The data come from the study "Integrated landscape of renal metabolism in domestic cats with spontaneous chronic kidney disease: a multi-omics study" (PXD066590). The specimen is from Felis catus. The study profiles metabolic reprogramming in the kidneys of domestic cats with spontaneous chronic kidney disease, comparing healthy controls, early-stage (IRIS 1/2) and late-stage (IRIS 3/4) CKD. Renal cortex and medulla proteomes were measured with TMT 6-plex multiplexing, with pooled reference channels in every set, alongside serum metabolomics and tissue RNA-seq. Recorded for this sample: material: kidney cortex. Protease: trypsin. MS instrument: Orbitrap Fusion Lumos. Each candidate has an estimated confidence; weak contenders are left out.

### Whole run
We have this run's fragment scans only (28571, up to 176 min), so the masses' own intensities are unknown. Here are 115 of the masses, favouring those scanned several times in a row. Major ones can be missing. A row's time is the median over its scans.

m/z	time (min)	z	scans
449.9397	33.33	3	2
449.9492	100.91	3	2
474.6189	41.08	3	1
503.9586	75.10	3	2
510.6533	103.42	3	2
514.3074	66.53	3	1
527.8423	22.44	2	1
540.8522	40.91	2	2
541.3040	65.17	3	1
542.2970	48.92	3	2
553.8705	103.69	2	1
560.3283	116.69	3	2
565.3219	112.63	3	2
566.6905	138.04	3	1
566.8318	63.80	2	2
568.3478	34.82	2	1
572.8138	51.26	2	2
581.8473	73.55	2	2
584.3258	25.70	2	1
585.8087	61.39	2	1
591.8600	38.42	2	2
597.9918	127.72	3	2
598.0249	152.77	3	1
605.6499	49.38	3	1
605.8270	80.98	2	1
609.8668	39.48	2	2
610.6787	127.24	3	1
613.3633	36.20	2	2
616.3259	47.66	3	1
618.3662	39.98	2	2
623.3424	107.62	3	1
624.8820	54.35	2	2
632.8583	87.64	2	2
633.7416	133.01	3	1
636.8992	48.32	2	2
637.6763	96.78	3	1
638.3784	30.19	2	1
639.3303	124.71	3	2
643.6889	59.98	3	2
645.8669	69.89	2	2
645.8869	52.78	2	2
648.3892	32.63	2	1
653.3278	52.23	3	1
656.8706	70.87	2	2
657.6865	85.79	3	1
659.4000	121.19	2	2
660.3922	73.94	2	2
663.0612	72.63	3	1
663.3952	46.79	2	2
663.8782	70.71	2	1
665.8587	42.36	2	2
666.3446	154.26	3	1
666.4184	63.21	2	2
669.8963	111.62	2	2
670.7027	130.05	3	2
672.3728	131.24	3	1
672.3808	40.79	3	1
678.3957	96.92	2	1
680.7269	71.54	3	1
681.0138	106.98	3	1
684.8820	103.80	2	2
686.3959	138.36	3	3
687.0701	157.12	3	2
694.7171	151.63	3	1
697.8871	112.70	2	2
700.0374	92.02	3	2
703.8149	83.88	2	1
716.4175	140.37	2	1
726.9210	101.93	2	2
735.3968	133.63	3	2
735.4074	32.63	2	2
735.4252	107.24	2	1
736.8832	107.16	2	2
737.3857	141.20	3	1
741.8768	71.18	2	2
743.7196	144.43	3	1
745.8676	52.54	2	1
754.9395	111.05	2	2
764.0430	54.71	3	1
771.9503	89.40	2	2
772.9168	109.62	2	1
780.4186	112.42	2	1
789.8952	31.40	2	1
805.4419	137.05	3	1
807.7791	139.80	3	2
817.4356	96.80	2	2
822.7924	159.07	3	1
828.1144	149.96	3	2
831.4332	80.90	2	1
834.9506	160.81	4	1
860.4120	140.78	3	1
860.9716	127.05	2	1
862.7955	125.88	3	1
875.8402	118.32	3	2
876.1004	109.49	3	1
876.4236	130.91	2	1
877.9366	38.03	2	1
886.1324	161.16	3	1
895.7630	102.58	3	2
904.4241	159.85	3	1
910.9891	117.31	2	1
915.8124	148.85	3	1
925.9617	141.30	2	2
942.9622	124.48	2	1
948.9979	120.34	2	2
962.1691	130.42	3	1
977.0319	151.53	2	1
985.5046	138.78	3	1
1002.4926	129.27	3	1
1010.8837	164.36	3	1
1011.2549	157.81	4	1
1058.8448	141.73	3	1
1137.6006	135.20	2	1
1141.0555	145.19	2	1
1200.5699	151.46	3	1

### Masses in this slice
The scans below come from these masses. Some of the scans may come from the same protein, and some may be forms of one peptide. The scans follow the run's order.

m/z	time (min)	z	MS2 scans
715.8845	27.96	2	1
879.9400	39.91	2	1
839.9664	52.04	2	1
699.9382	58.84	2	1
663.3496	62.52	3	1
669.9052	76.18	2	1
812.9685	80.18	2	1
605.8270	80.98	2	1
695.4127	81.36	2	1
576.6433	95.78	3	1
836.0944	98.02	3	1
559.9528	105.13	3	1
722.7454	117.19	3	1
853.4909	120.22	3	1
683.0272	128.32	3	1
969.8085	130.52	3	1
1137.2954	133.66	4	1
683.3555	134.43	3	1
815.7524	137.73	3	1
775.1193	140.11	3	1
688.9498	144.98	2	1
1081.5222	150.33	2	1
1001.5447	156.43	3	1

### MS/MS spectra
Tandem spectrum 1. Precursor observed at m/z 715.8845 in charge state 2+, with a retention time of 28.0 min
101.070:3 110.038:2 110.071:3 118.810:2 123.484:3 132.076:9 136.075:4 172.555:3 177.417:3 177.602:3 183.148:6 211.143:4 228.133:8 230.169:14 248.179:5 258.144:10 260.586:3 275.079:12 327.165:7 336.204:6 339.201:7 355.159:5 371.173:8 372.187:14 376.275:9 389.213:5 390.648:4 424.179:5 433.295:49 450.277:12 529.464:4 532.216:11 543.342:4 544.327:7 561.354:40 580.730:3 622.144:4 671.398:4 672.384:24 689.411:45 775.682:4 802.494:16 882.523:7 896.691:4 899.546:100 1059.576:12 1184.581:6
Proposed sequence: SGINC[Carbamidomethyl]PIQQGK[TMT6plex]
Confidence: 99%
Assignments: y(6) (899.546), y(2) (433.295), y(4) (689.411), y(3) (561.354), y(4)-NH3 (672.384), y(5) (802.494), tag ion (230.169), b(4) (372.187), y(6)²⁺ (450.277), y(7) (1059.576), int(NC[Carbamidomethyl]) (275.079), b(5) (532.216), b(3) (258.144), y(1) (376.275), int(IN) (228.133), int(C[Carbamidomethyl]PI) (371.173), int(PIQ) (339.201), y(3)-NH3 (544.327), y(6)-NH3 (882.523), int(PI-CO) (183.148), b(4)-NH3 (355.159), y(4)-H2O (671.398), int(PI) (211.143), y(3)-H2O (543.342), imm(Q) (101.070)

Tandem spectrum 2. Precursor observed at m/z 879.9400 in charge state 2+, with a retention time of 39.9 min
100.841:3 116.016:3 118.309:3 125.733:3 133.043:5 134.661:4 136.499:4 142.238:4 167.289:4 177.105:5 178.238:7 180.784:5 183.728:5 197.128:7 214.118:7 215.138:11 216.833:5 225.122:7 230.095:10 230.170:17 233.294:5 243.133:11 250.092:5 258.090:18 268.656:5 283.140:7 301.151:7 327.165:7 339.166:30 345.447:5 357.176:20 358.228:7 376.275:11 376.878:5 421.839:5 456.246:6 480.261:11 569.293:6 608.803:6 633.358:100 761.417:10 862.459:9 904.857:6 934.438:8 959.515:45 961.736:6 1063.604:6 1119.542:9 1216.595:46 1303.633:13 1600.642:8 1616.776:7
Proposed sequence: ELNVSPC[Carbamidomethyl]PTQPC[Carbamidomethyl]K[TMT6plex]
Confidence: 99%
Assignments: y(3) (633.358), y(8) (1216.595), y(6) (959.515), b(3)-H2O (339.166), b(3) (357.176), int(PC[Carbamidomethyl]) (258.090), tag ion (230.170), y(9) (1303.633), y(1) (376.275), b(2) (243.133), a(2) (215.138), y(6)²⁺ (480.261), int(PC[Carbamidomethyl]-CO) (230.095), y(4) (761.417), y(7) (1119.542), y(5) (862.459), int(NVS) (301.151), b(2)-H2O (225.122), int(NV) (214.118), int(PTQ) (327.165), int(NVS-H2O) (283.140), b(4) (456.246), y(8)²⁺ (608.803), imm(C(cam)) (133.043)

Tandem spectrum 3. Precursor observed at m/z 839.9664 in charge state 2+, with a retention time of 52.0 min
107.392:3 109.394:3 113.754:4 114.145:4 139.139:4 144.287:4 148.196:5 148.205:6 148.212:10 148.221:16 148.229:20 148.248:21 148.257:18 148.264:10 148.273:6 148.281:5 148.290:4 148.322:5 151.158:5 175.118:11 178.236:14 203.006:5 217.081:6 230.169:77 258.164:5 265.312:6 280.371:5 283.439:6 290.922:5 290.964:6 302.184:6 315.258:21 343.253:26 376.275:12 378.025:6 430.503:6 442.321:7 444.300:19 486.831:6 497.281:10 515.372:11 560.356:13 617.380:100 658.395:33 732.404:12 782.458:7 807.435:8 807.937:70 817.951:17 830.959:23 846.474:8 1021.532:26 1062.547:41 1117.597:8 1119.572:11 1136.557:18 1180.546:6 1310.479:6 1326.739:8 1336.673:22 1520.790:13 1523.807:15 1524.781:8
Proposed sequence: [TMT6plex]-ITVDSTTDGPSK[TMT6plex]
Confidence: 99%
Assignments: y(4) (617.380), tag ion (230.169), b(8) (1062.547), b(4) (658.395), y(8) (1021.532), b(1) (343.253), precursor-H2O²⁺ (830.959), y(11) (1336.673), a(1) (315.258), b(2) (444.300), y(9) (1136.557), y(3) (560.356), y(5) (732.404), y(1) (376.275), a(3) (515.372), b(9) (1119.572), b(6) (846.474), int(TD) (217.081)

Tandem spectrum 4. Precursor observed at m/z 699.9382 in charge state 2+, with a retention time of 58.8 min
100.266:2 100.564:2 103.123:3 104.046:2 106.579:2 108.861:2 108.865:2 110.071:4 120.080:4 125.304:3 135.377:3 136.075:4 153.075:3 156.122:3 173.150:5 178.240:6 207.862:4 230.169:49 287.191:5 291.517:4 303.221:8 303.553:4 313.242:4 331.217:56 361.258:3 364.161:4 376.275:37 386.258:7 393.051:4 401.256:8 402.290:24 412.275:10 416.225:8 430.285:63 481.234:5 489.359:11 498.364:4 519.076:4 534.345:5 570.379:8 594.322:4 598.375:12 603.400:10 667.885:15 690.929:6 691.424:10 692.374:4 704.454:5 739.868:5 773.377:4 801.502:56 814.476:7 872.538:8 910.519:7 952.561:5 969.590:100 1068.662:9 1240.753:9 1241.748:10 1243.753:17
Proposed sequence: [TMT6plex]-TVPAPTNLK[TMT6plex]
Confidence: 99%
Assignments: y(7) (969.590), b(2) (430.285), y(5) (801.502), b(1) (331.217), tag ion (230.169), y(1) (376.275), a(2) (402.290), b(4) (598.375), y(2) (489.359), b(2)-H2O (412.275), y(3) (603.400), precursor-NH3²⁺ (691.424), y(8) (1068.662), a(4) (570.379), y(6) (872.538), y(5)²⁺ (401.256), a(1) (303.221), b(7) (910.519), precursor-H2O²⁺ (690.929), y(7)-NH3 (952.561), y(4) (704.454), int(PAPTNL) (594.322)

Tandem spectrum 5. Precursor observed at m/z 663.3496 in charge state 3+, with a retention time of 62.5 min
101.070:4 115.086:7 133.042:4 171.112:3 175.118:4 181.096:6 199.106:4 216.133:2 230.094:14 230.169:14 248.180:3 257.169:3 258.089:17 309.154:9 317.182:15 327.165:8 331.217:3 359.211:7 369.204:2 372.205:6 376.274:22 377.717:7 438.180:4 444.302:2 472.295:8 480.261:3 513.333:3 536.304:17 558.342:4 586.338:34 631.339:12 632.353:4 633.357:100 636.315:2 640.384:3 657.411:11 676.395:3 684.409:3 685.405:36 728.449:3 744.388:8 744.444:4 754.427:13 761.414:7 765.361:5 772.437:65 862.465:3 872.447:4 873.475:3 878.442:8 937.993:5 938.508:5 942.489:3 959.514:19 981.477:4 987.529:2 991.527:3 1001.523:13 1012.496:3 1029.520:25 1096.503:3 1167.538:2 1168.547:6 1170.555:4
Against scan 2, this peptide measures about 229.16 Da heavier. The peaks in common include that scan's y(1), y(3), y(4), y(5), y(6) and y(6)²⁺. Moved by the same mass: scan 2's b(2) to 472.295, b(3) to 586.338, b(4) to 685.405.
Proposed sequence: [TMT6plex]-ELNVSPC[Carbamidomethyl]PTQPC[Carbamidomethyl]K[TMT6plex]
Confidence: 99%
Assignments: y(3) (633.357), b(5) (772.437), b(4) (685.405), b(3) (586.338), b(7) (1029.520), y(1) (376.274), y(6) (959.514), int(PC[Carbamidomethyl]) (258.089), y(2) (536.304), y(3)²⁺ (317.182), tag ion (230.169), int(PC[Carbamidomethyl]-CO) (230.094), a(7) (1001.523), b(5)-H2O (754.427), a(4) (657.411), int(PTQ-H2O) (309.154), y(4)-NH3 (744.388), int(PTQ) (327.165), b(2) (472.295), b(1) (359.211), y(4) (761.414), int(PT-H2O) (181.096), a(3) (558.342), imm(C(cam)) (133.042), imm(Q) (101.070), int(PT) (199.106), a(5) (744.444), int(PT-CO) (171.112), a(1) (331.217), y(5) (862.465), y(6)²⁺ (480.261), b(7)-NH3 (1012.496), y(6)-NH3 (942.489), a(2) (444.302)
Likely interfering peptide: [TMT6plex]-DQYELLC[Carbamidomethyl]R (2+, m/z 663.34): y(1) (175.118), b(3) (636.315), b(4) (765.361), b(5) (878.442), y(7) (981.477), b(6) (991.527)

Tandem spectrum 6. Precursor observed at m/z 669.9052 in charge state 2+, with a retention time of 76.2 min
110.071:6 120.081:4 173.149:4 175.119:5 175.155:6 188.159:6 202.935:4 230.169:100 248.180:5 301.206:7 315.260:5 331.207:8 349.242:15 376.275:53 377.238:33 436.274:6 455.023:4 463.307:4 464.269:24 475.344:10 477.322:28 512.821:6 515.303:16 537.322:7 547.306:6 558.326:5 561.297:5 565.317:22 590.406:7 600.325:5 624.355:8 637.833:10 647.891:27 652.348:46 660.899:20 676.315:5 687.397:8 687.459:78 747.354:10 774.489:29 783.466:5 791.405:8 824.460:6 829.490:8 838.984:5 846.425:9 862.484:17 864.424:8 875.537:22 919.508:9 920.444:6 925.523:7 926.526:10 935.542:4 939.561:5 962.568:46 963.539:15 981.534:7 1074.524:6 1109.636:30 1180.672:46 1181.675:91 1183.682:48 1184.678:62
Proposed sequence: [TMT6plex]-FSTSPLTK[TMT6plex]
Confidence: 99%
Assignments: tag ion (230.169), y(4) (687.459), y(1) (376.275), y(7) (962.568), b(4) (652.348), b(1) (377.238), y(5) (774.489), y(2) (477.322), b(2) (464.269), b(3) (565.317), y(6) (875.537), precursor-H2O²⁺ (660.899), b(6) (862.484), a(1) (349.242), b(7) (963.539), a(4) (624.355), a(3) (537.322), y(3) (590.406), b(3)-H2O (547.306), a(2) (436.274), a(7) (935.542), imm(F) (120.081)

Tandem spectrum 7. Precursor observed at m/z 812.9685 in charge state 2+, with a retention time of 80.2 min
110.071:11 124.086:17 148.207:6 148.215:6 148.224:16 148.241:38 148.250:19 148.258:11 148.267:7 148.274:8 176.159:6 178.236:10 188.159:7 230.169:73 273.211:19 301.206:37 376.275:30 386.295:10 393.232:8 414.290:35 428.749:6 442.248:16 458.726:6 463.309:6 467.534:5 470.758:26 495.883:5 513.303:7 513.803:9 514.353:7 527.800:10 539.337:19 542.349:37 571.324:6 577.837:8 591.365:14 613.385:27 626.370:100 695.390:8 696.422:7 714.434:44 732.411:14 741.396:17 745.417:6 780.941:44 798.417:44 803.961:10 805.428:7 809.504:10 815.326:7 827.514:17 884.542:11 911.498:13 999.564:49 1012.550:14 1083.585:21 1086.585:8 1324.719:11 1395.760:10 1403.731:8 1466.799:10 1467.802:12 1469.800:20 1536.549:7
Proposed sequence: [TMT6plex]-ALQATIGN[Deamidated]SYK[TMT6plex]
Confidence: 99%
Assignments: y(3) (626.370), tag ion (230.169), b(8) (999.564), b(5) (714.434), y(5) (798.417), b(3) (542.349), b(1) (301.206), b(2) (414.290), y(1) (376.275), b(4) (613.385), y(8) (1083.585), y(2) (539.337), a(1) (273.211), b(6) (827.514), y(4) (741.396), y(7) (1012.550), y(6) (911.498), y(10) (1324.719), b(7) (884.542), b(6)-H2O (809.504), precursor-H2O²⁺ (803.961), a(2) (386.295), a(3) (514.353), b(5)-H2O (696.422)

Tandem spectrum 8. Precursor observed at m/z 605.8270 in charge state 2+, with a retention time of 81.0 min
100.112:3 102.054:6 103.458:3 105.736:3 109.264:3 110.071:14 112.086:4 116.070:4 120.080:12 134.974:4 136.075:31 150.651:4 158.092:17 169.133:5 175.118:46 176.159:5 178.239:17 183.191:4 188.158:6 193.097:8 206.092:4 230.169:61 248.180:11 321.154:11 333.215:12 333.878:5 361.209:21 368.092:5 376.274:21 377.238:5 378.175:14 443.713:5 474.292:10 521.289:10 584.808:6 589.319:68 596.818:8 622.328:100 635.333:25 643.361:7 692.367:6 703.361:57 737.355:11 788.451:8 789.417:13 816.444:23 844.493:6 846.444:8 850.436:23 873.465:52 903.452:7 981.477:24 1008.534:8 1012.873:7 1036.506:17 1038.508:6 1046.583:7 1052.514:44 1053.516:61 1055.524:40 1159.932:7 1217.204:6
Proposed sequence: [TMT6plex]-MLDNLGYR
Confidence: 99%
Assignments: y(5) (622.328), b(3) (589.319), tag ion (230.169), b(4) (703.361), b(6) (873.465), y(1) (175.118), imm(Y) (136.075), y(7) (850.436), b(5) (816.444), b(1) (361.209), y(1)-NH3 (158.092), y(3)-NH3 (378.175), a(1) (333.215), y(2)-NH3 (321.154), y(6) (737.355), b(2) (474.292), a(5) (788.451), precursor-H2O²⁺ (596.818), imm(R-NH3) (112.086)

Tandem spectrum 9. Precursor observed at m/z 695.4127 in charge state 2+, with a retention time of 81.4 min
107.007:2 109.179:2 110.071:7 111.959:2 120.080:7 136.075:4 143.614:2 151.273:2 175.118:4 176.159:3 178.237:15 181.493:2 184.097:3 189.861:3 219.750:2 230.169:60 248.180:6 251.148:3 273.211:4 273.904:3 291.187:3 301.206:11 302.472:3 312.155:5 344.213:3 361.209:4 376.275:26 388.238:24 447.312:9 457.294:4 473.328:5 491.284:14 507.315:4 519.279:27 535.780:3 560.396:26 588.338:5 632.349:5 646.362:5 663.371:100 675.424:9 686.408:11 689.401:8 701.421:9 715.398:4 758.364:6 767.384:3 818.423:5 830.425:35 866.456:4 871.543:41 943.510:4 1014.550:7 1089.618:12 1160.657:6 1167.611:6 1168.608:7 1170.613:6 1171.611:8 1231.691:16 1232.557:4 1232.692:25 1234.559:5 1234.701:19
Proposed sequence: [TMT6plex]-ASMPVDIAK[TMT6plex]
Confidence: 99%
Assignments: tag ion (230.169), y(6) (871.543), b(6) (830.425), b(3) (519.279), y(3) (560.396), y(1) (376.275), b(2) (388.238), a(3) (491.284), y(8) (1089.618), b(1) (301.206), precursor-H2O²⁺ (686.408), y(2) (447.312), y(4) (675.424), b(8) (1014.550), int(PVD) (312.155), b(7) (943.510), b(5) (715.398), a(1) (273.211)

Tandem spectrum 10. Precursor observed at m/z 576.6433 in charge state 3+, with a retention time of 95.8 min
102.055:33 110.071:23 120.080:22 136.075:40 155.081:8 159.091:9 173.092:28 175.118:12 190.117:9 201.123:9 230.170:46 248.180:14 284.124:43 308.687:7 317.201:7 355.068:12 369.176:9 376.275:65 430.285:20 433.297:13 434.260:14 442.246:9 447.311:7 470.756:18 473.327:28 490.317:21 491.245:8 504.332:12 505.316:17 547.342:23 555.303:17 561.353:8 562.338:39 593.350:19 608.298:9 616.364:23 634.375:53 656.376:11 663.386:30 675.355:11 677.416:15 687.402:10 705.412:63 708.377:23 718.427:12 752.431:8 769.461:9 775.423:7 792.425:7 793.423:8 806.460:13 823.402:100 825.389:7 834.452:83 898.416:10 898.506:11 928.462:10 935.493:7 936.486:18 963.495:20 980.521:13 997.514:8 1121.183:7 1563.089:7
Proposed sequence: [TMT6plex]-SLYDDIETGEK[TMT6plex]
Confidence: 99%
Assignments: b(5) (823.402), y(1) (376.275), tag ion (230.170), imm(Y) (136.075), y(3) (562.338), imm(E) (102.055), y(4) (663.386), b(4) (708.377), b(2) (430.285), b(3) (593.350), b(6) (936.486), y(2) (505.316), y(5) (792.425), b(1) (317.201)

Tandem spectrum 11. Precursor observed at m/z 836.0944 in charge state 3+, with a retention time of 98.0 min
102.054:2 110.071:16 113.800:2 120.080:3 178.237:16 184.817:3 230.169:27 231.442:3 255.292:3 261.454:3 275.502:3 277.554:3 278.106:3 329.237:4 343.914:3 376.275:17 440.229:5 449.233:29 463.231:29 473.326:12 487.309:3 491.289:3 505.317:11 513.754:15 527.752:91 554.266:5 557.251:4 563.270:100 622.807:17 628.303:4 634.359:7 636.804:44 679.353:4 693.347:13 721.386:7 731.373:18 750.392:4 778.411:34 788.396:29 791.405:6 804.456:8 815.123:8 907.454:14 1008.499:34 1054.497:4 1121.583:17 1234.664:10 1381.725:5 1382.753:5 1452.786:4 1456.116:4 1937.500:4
Proposed sequence: [TMT6plex]-VEGTDGHEAFLLTEGSEEK[TMT6plex]
Confidence: 99%
Assignments: b(9)²⁺ (563.270), b(8)²⁺ (527.752), b(10)²⁺ (636.804), y(5) (778.411), y(7) (1008.499), b(7)²⁺ (463.231), b(6) (788.396), tag ion (230.169), b(5) (731.373), y(8) (1121.583), y(1) (376.275), imm(H) (110.071), y(6) (907.454), b(11)²⁺ (693.347), y(2) (505.317), y(9) (1234.664), y(4) (721.386), y(3) (634.359), y(12)²⁺ (791.405), b(9)-H2O²⁺ (554.266), y(10) (1381.725), b(1) (329.237), b(8) (1054.497), a(3) (487.309), imm(F) (120.080), imm(E) (102.054)

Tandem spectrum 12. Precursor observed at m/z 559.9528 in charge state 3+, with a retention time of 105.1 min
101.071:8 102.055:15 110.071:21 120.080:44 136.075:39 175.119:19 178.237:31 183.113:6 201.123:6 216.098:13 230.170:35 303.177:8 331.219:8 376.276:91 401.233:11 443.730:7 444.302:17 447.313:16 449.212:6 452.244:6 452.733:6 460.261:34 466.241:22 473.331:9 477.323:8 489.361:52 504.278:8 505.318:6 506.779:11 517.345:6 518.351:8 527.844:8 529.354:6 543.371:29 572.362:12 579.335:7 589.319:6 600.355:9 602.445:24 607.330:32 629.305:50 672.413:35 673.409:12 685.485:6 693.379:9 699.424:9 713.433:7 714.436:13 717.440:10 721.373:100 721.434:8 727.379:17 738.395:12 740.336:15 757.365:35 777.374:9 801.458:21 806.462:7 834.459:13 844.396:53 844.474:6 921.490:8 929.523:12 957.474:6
Proposed sequence: [TMT6plex]-TEFNLSQYYQR
Confidence: 99%
Assignments: b(4) (721.373), y(6) (844.396), y(4) (629.305), imm(F) (120.080), imm(Y) (136.075), y(5) (757.365), tag ion (230.170), b(2) (460.261), b(3) (607.330), y(3) (466.241), y(1) (175.119), imm(E) (102.055), y(5)-NH3 (740.336), int(SQ) (216.098), b(5) (834.459), a(4) (693.379), y(2) (303.177), imm(Q) (101.071), b(6) (921.490), b(1) (331.219), a(5) (806.462), a(3) (579.335), int(LS) (201.123), y(3)-NH3 (449.212), int(LS-H2O) (183.113), b(3)-H2O (589.319), y(7) (957.474)

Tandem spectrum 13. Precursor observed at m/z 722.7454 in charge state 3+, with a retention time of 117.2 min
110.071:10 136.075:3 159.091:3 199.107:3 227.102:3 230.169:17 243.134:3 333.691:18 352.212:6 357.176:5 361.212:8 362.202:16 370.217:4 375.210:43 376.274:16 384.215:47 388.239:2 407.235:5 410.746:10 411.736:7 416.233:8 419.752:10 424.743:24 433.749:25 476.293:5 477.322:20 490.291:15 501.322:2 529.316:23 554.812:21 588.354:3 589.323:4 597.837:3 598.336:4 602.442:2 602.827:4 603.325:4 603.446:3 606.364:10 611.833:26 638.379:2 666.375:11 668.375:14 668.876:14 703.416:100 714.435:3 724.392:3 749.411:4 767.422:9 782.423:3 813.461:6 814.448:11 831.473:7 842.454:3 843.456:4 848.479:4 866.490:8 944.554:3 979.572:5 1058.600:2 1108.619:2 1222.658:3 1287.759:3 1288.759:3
Proposed sequence: [TMT6plex]-DAIHTVIENLQPETK[TMT6plex]
Confidence: 99%
Assignments: y(4) (703.416), b(5)²⁺ (384.215), b(5)-H2O²⁺ (375.210), b(9)²⁺ (611.833), b(6)²⁺ (433.749), b(6)-H2O²⁺ (424.743), b(3) (529.316), b(8)²⁺ (554.812), y(2) (477.322), b(4)²⁺ (333.691), tag ion (230.169), y(1) (376.274), b(7)²⁺ (490.291), b(10)²⁺+i (668.876), b(10)²⁺ (668.375), b(4) (666.375), y(5)-NH3 (814.448), y(3) (606.364), imm(H) (110.071), b(5) (767.422), b(2) (416.233), b(6) (866.490), y(5) (831.473), y(4)²⁺ (352.212), y(5)-H2O (813.461), y(5)-H2O²⁺ (407.235), b(7) (979.572), int(IEN) (357.176), b(9)-NH3²⁺ (603.325), b(5)-H2O (749.411), b(6)-H2O (848.479), b(9)-H2O²⁺ (602.827), y(3)-H2O (588.354), y(6) (944.554), int(PE-CO) (199.107), int(PE) (227.102), int(IE) (243.134), b(9) (1222.658), a(3) (501.322), y(7) (1058.600), a(4) (638.379), a(2) (388.239), b(8) (1108.619)

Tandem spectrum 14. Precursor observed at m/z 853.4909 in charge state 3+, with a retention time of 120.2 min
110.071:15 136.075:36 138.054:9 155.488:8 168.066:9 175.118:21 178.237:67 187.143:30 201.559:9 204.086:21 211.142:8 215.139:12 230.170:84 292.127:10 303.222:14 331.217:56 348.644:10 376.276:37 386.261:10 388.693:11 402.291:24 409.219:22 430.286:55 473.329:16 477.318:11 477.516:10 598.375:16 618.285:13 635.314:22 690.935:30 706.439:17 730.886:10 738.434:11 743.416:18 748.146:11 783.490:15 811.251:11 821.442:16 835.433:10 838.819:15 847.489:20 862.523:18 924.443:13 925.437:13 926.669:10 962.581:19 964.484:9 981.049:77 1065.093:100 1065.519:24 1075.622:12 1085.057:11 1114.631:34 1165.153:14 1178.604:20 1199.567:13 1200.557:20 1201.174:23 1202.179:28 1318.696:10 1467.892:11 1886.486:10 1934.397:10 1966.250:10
Against scan 4, this peptide measures about 1159.59 Da heavier. Recurring here: scan 4's b(1), b(2) and b(4). Moved by the same mass, divided by the ion's charge: that scan's y(5)²⁺ to 981.049 (y(15)²⁺ here).
Proposed sequence: [TMT6plex]-TVPAPTNLK[TMT6plex]ITEVTPESFR
Confidence: 99%
Assignments: y(17)²⁺ (1065.093), tag ion (230.170), y(15)²⁺ (981.049), b(1) (331.217), b(2) (430.286), y(18)²⁺ (1114.631), int(IT-CO) (187.143), b(9)²⁺ (690.935), y(9) (1065.519), a(2) (402.291), y(3) (409.219), y(5) (635.314), y(1) (175.118), y(10) (1178.604), precursor-H2O³⁺ (847.489), b(14)²⁺ (962.581), y(18)³⁺ (743.416), b(12)²⁺ (862.523), b(4) (598.375), int(PTNLK[TMT6plex]) (783.490), a(1) (303.222), y(5)-NH3 (618.285), b(16)²⁺ (1075.622), int(IT) (215.139), y(7) (835.433)

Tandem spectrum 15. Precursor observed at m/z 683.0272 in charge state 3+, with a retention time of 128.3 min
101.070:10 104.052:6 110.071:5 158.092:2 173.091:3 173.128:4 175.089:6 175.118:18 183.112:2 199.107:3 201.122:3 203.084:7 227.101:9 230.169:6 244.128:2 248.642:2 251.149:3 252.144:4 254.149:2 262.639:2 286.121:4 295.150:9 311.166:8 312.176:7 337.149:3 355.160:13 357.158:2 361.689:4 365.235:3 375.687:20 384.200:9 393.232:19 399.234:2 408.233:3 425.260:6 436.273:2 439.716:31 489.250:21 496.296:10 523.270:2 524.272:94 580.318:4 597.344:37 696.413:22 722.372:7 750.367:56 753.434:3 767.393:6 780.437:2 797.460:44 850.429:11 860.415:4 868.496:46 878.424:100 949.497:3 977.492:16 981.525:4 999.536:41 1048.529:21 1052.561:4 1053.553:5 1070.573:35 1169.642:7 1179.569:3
Proposed sequence: [TMT6plex]-YMPEQVAMATVTALHR
Confidence: 99%
Assignments: b(5) (878.424), b(2) (524.272), b(4) (750.367), y(8) (868.496), y(7) (797.460), y(9) (999.536), y(5) (597.344), y(10) (1070.573), y(6) (696.413), b(7) (1048.529), b(1) (393.232), y(1) (175.118), b(6) (977.492), int(PEQ) (355.160), a(5) (850.429), imm(Q) (101.070), y(4) (496.296), int(PE) (227.101), y(2)-NH3 (295.150), y(11) (1169.642), a(4) (722.372), int(AM) (203.084), y(2) (312.176), imm(M) (104.052), y(3) (425.260), int(AM-CO) (175.089), tag ion (230.169), imm(H) (110.071), y(10)-NH3 (1053.553), y(10)-H2O (1052.561), y(5)-NH3 (580.318), int(TV-CO) (173.128), b(5)-H2O (860.415), y(9)-H2O (981.525), y(3)-NH3 (408.233), int(PEQ-H2O) (337.149), b(8) (1179.569), a(1) (365.235), a(6) (949.497), int(TV) (201.122), int(AT) (173.091), int(LH) (251.149), int(PE-CO) (199.107), int(TV-H2O) (183.112), y(7)-NH3 (780.437), y(1)-NH3 (158.092), y(7)²⁺ (399.234)

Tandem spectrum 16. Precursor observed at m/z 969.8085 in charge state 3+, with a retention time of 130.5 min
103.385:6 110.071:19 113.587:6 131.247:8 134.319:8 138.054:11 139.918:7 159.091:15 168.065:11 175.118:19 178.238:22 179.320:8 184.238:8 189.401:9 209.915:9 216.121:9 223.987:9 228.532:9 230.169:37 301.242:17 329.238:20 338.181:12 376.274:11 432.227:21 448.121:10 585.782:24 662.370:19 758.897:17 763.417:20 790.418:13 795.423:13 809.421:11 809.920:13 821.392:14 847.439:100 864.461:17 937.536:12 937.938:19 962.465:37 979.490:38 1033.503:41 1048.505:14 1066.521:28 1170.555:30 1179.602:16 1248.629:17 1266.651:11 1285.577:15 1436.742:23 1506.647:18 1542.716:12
Proposed sequence: [TMT6plex]-VFGETTN[Deamidated]SLSVAWDHADGPVQQYR
Confidence: 99%
Assignments: y(7) (847.439), y(9) (1033.503), b(7) (979.490), y(8) (962.465), tag ion (230.169), y(10) (1170.555), b(8) (1066.521), y(10)²⁺ (585.782), b(12) (1436.742), b(1) (329.238), b(5) (763.417), b(4) (662.370), y(1) (175.118), imm(H) (110.071), a(1) (301.242), b(6) (864.461), b(10)-H2O (1248.629), b(9) (1179.602), y(11) (1285.577), imm(W) (159.091), y(14)²⁺ (821.392), b(8)-H2O (1048.505), y(6) (790.418), y(13) (1542.716), y(2) (338.181), b(10) (1266.651)

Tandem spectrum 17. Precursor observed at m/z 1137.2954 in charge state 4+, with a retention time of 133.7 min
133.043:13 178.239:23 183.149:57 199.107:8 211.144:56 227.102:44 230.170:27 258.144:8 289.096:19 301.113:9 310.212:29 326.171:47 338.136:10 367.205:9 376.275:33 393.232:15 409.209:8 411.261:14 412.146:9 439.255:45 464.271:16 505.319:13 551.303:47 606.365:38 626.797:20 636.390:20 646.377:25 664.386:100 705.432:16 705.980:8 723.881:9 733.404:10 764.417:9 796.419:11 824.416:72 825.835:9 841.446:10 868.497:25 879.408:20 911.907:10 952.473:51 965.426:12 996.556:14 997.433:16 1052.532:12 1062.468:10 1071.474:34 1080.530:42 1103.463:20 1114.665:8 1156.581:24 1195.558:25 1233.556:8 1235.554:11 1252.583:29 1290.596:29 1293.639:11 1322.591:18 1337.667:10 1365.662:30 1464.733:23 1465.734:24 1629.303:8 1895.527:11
Proposed sequence: [TMT6plex]-YASIC[Carbamidomethyl]QQN[Deamidated]GLVPIVEPEVLPDGDHDM[Oxidation]EHC[Carbamidomethyl]QYVTEK[TMT6plex]
Confidence: 98%
Assignments: b(4) (664.386), b(5) (824.416), int(PI-CO) (183.149), int(PI) (211.144), b(6) (952.473), int(VEP) (326.171), b(3) (551.303), int(PIVE) (439.255), int(EP) (227.102), b(7) (1080.530), y(3) (606.365), y(16)-CH4SO²⁺ (1071.474), y(1) (376.275), b(10) (1365.662), int(LVP) (310.212), y(20)-CH4SO²⁺ (1290.596), b(9) (1252.583), tag ion (230.170), b(8) (1195.558), y(5) (868.497), b(4)-H2O (646.377), b(11)+i (1465.734), y(7) (1156.581), b(11) (1464.733), a(4) (636.390), y(16)²⁺ (1103.463), int(C[Carbamidomethyl]Q) (289.096), y(20)²⁺ (1322.591), b(2) (464.271), y(4) (705.432), y(14)²⁺ (997.433), b(1) (393.232), y(6) (996.556), imm(C(cam)) (133.043), y(2) (505.319), a(7) (1052.532), y(14)-CH4SO²⁺ (965.426), y(8) (1293.639), a(5) (796.419), b(9)-NH3 (1235.554), a(10) (1337.667), int(QN[Deamidated]G) (301.113), int(EP-CO) (199.107)

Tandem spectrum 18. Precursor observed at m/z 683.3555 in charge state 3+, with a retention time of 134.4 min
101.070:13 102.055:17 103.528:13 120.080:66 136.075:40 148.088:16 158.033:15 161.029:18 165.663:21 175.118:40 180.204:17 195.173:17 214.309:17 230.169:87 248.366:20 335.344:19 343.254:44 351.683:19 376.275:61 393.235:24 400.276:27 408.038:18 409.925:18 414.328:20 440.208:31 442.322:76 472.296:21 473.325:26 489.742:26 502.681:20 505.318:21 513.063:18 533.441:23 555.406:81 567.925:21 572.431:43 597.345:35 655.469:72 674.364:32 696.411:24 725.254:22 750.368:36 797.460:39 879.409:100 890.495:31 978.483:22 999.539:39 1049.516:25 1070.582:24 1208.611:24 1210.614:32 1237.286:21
Compared with scan 15, this peptide measures about 0.98 Da heavier. Shared peaks include that scan's b(1), b(4), y(1), y(5), y(6), y(7), y(9) and y(10). Moved by the same mass: that scan's b(5) to 879.409, b(6) to 978.483, b(7) to 1049.516.
Proposed sequence: [TMT6plex]-YMPEQ[Deamidated]VAMATVTALHR
Confidence: 99%
Assignments: b(5) (879.409), tag ion (230.169), imm(Y) (136.075), y(1) (175.118), y(9) (999.539), y(7) (797.460), b(4) (750.368), y(5) (597.345), b(7) (1049.516), b(1) (393.235), y(10) (1070.582), y(6) (696.411), b(6) (978.483), imm(E) (102.055)

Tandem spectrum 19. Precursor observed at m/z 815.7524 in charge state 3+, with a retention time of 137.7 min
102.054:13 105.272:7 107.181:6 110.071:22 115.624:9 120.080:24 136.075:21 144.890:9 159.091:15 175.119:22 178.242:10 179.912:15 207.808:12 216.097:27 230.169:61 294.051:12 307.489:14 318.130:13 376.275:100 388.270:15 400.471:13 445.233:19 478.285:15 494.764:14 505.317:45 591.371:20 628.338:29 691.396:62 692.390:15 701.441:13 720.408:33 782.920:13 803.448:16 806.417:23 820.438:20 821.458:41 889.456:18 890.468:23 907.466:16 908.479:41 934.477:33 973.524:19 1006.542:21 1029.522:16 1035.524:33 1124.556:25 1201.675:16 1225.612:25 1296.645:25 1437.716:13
Proposed sequence: [TMT6plex]-TFLETSTDTAITNEWEK[TMT6plex] selected as M+1
Confidence: 60%
Alternative assignments: [TMT6plex]-TFLETSTDTAITN[Deamidated]EWEK[TMT6plex] (25%)
Assignments, assuming the first: y(1) (376.275), y(3) (691.396), tag ion (230.169), y(2) (505.317), b(6) (908.479), b(5) (821.458), b(4) (720.408), y(5) (934.477), y(6) (1035.524), int(TN) (216.097), b(10) (1296.645), b(8) (1124.556), b(9) (1225.612), imm(F) (120.080), b(3) (591.371), y(4) (820.438), b(5)-H2O (803.448), b(2) (478.285), imm(W) (159.091), imm(E) (102.054), int(ETS) (318.130)

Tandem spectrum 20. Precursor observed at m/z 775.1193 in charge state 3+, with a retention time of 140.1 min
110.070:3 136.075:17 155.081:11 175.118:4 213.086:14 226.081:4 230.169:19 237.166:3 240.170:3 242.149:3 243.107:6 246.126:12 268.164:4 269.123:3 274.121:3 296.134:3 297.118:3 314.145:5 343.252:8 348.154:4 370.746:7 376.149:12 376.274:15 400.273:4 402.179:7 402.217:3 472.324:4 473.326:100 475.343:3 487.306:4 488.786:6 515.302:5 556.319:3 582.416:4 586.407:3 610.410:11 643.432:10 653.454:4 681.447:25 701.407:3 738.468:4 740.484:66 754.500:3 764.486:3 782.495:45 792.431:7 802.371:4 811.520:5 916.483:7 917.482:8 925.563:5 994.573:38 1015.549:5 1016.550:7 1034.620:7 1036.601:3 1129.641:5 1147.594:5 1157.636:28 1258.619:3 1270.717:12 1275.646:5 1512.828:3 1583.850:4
Proposed sequence: [TMT6plex]-VQGILAM[Oxidation]SRSLGDYPLK[TMT6plex] selected as M+1
Confidence: 20%
Alternative assignments: [TMT6plex]-LLPGNEYIFRVMAVNK[TMT6plex] selected as M+1 (20%)
Assignments, assuming the first: b(5) (740.484), tag ion (230.169), imm(Y) (136.075), y(1) (376.274), b(10)-H2O (1270.717), int(DYP) (376.149), b(15)²⁺ (917.482), y(7) (1034.620), b(6) (811.520), b(11)²⁺ (701.407), y(3) (586.407)

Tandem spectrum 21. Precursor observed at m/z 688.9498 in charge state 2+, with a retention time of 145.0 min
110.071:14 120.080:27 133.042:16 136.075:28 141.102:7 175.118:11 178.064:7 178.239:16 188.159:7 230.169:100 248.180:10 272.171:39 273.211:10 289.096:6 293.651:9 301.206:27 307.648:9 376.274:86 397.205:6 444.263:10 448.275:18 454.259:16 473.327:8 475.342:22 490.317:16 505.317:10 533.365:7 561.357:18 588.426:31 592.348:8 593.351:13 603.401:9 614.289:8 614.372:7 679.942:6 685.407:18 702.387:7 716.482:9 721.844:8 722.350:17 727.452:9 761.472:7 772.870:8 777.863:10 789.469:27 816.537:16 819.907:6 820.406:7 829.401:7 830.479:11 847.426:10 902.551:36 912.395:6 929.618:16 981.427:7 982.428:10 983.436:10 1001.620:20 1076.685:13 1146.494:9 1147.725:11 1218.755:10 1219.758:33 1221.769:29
Proposed sequence: [TMT6plex]-AFLEVLVK[TMT6plex]
Confidence: 99%
Assignments: tag ion (230.169), y(1) (376.274), b(6) (902.551), y(3) (588.426), b(5) (789.469), imm(F) (120.080), b(1) (301.206), y(2) (475.342), b(7) (1001.620), b(3) (561.357), b(2) (448.275), y(5) (816.537), y(6) (929.618), y(7) (1076.685), a(1) (273.211), a(5) (761.472), a(3) (533.365), precursor-H2O²⁺ (679.942)
Likely interfering peptide: [TMT6plex]-VDGLLTC[Carbamidomethyl]C[Carbamidomethyl]SILINK[TMT6plex] (3+, m/z 688.73): b(2) (444.263), y(2) (490.317), y(3) (603.401), b(4) (614.372), y(4) (716.482), b(5) (727.452)

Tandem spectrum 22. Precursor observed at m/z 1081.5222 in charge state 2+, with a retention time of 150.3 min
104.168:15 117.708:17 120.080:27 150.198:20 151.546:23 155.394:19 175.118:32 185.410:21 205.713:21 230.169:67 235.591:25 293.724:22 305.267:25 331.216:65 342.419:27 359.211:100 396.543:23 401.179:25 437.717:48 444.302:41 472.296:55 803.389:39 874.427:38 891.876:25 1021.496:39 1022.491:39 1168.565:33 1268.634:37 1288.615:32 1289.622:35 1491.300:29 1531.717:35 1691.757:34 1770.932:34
Proposed sequence: [TMT6plex]-ELC[Carbamidomethyl]GNAFFVLC[Carbamidomethyl]GFNER
Confidence: 90%
Assignments: b(1) (359.211), tag ion (230.169), a(1) (331.216), b(2) (472.296), a(2) (444.302), b(7)+i (1022.491), b(7) (1021.496), b(5) (803.389), b(6) (874.427), y(10)+i (1289.622), b(8) (1168.565), y(1) (175.118), y(10) (1288.615), imm(F) (120.080), y(3)-NH3 (401.179)

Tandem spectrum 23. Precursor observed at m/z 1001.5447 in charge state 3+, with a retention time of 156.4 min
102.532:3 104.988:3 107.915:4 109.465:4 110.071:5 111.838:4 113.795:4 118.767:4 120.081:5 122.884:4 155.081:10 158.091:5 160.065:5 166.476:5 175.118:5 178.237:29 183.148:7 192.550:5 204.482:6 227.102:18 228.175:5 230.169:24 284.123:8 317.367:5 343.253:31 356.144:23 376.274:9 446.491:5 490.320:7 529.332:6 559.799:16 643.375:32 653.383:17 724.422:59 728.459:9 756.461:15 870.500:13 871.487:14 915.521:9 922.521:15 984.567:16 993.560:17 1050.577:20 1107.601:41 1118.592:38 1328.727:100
Proposed sequence: [TMT6plex]-LFYAPTAGGPEELVPIPGNTNYAILR
Confidence: 90%
Assignments: y(12) (1328.727), b(4) (724.422), b(9) (1107.601), y(10) (1118.592), b(1) (343.253), tag ion (230.169), int(PEE) (356.144), b(8) (1050.577), int(PE) (227.102), b(7) (993.560), b(3) (653.383), y(10)²⁺ (559.799), b(6) (922.521), int(GP) (155.081), int(GPE) (284.123), b(2) (490.320), y(1)-NH3 (158.091), y(1) (175.118), imm(F) (120.081)

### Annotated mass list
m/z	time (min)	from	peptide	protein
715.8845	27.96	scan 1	SGINC[Carbamidomethyl]PIQQGK[TMT6plex]	NPC2
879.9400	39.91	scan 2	ELNVSPC[Carbamidomethyl]PTQPC[Carbamidomethyl]K[TMT6plex]	NPC2
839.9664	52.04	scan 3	[TMT6plex]-ITVDSTTDGPSK[TMT6plex]	COL12A1
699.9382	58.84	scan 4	[TMT6plex]-TVPAPTNLK[TMT6plex]	COL12A1
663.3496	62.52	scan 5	[TMT6plex]-ELNVSPC[Carbamidomethyl]PTQPC[Carbamidomethyl]K[TMT6plex]	NPC2
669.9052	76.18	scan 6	[TMT6plex]-FSTSPLTK[TMT6plex]	LIPA
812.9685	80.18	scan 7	[TMT6plex]-ALQATIGN[Deamidated]SYK[TMT6plex]	LAMP1
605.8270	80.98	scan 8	[TMT6plex]-MLDNLGYR	ADD1
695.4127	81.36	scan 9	[TMT6plex]-ASMPVDIAK[TMT6plex]	SLC25A11
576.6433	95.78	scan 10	[TMT6plex]-SLYDDIETGEK[TMT6plex]	COL12A1
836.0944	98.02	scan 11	[TMT6plex]-VEGTDGHEAFLLTEGSEEK[TMT6plex]	MFN2
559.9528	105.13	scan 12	[TMT6plex]-TEFNLSQYYQR	COL12A1
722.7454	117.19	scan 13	[TMT6plex]-DAIHTVIENLQPETK[TMT6plex]	COL12A1
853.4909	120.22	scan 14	[TMT6plex]-TVPAPTNLK[TMT6plex]ITEVTPESFR	COL12A1
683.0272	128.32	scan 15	[TMT6plex]-YMPEQVAMATVTALHR	ALDOB
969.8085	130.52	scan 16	[TMT6plex]-VFGETTN[Deamidated]SLSVAWDHADGPVQQYR	COL12A1
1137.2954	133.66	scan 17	[TMT6plex]-YASIC[Carbamidomethyl]QQN[Deamidated]GLVPIVEPEVLPDGDHDM[Oxidation]EHC[Carbamidomethyl]QYVTEK[TMT6plex]	ALDOB
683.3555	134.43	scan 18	[TMT6plex]-YMPEQ[Deamidated]VAMATVTALHR	ALDOB
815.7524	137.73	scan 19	[TMT6plex]-TFLETSTDTAITNEWEK[TMT6plex] selected as M+1 (uncertain)	EPB41L3
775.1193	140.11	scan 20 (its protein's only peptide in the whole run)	[TMT6plex]-VQGILAM[Oxidation]SRSLGDYPLK[TMT6plex] selected as M+1 (only a guess)	PPM1L, if the peptide is right (rests on one peptide)
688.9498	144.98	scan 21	[TMT6plex]-AFLEVLVK[TMT6plex]	COL12A1
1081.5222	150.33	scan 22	[TMT6plex]-ELC[Carbamidomethyl]GNAFFVLC[Carbamidomethyl]GFNER	LIPA
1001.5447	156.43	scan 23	[TMT6plex]-LFYAPTAGGPEELVPIPGNTNYAILR	COL12A1

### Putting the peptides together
- Scans 1, 2 and 5: 2 peptides of NPC intracellular cholesterol transporter 2 (NPC2, M3X1L5). These scans cover residues 36-48 and 95-105 of its 149 residues.
- Scans 3, 4, 10, 12, 13, 14, 16, 21 and 23: 9 peptides of Collagen type XII alpha 1 chain (COL12A1, A0ABI7XGY5). These scans cover residues 57-68, 190-200, 461-468, 941-951, 956-970, 1653-1671, 1875-1900 and 2032-2055 of its 3062 residues.
- Scans 6 and 22: 2 peptides of Lipase A, lysosomal acid type (LIPA, A0ABI7WC50). These scans cover residues 334-341 and 381-396 of its 517 residues.
- Scans 15, 17 and 18: 2 peptides of Fructose-bisphosphate aldolase (ALDOB, A0ABI7WN22). These scans cover residues 202-236 and 272-287 of its 392 residues.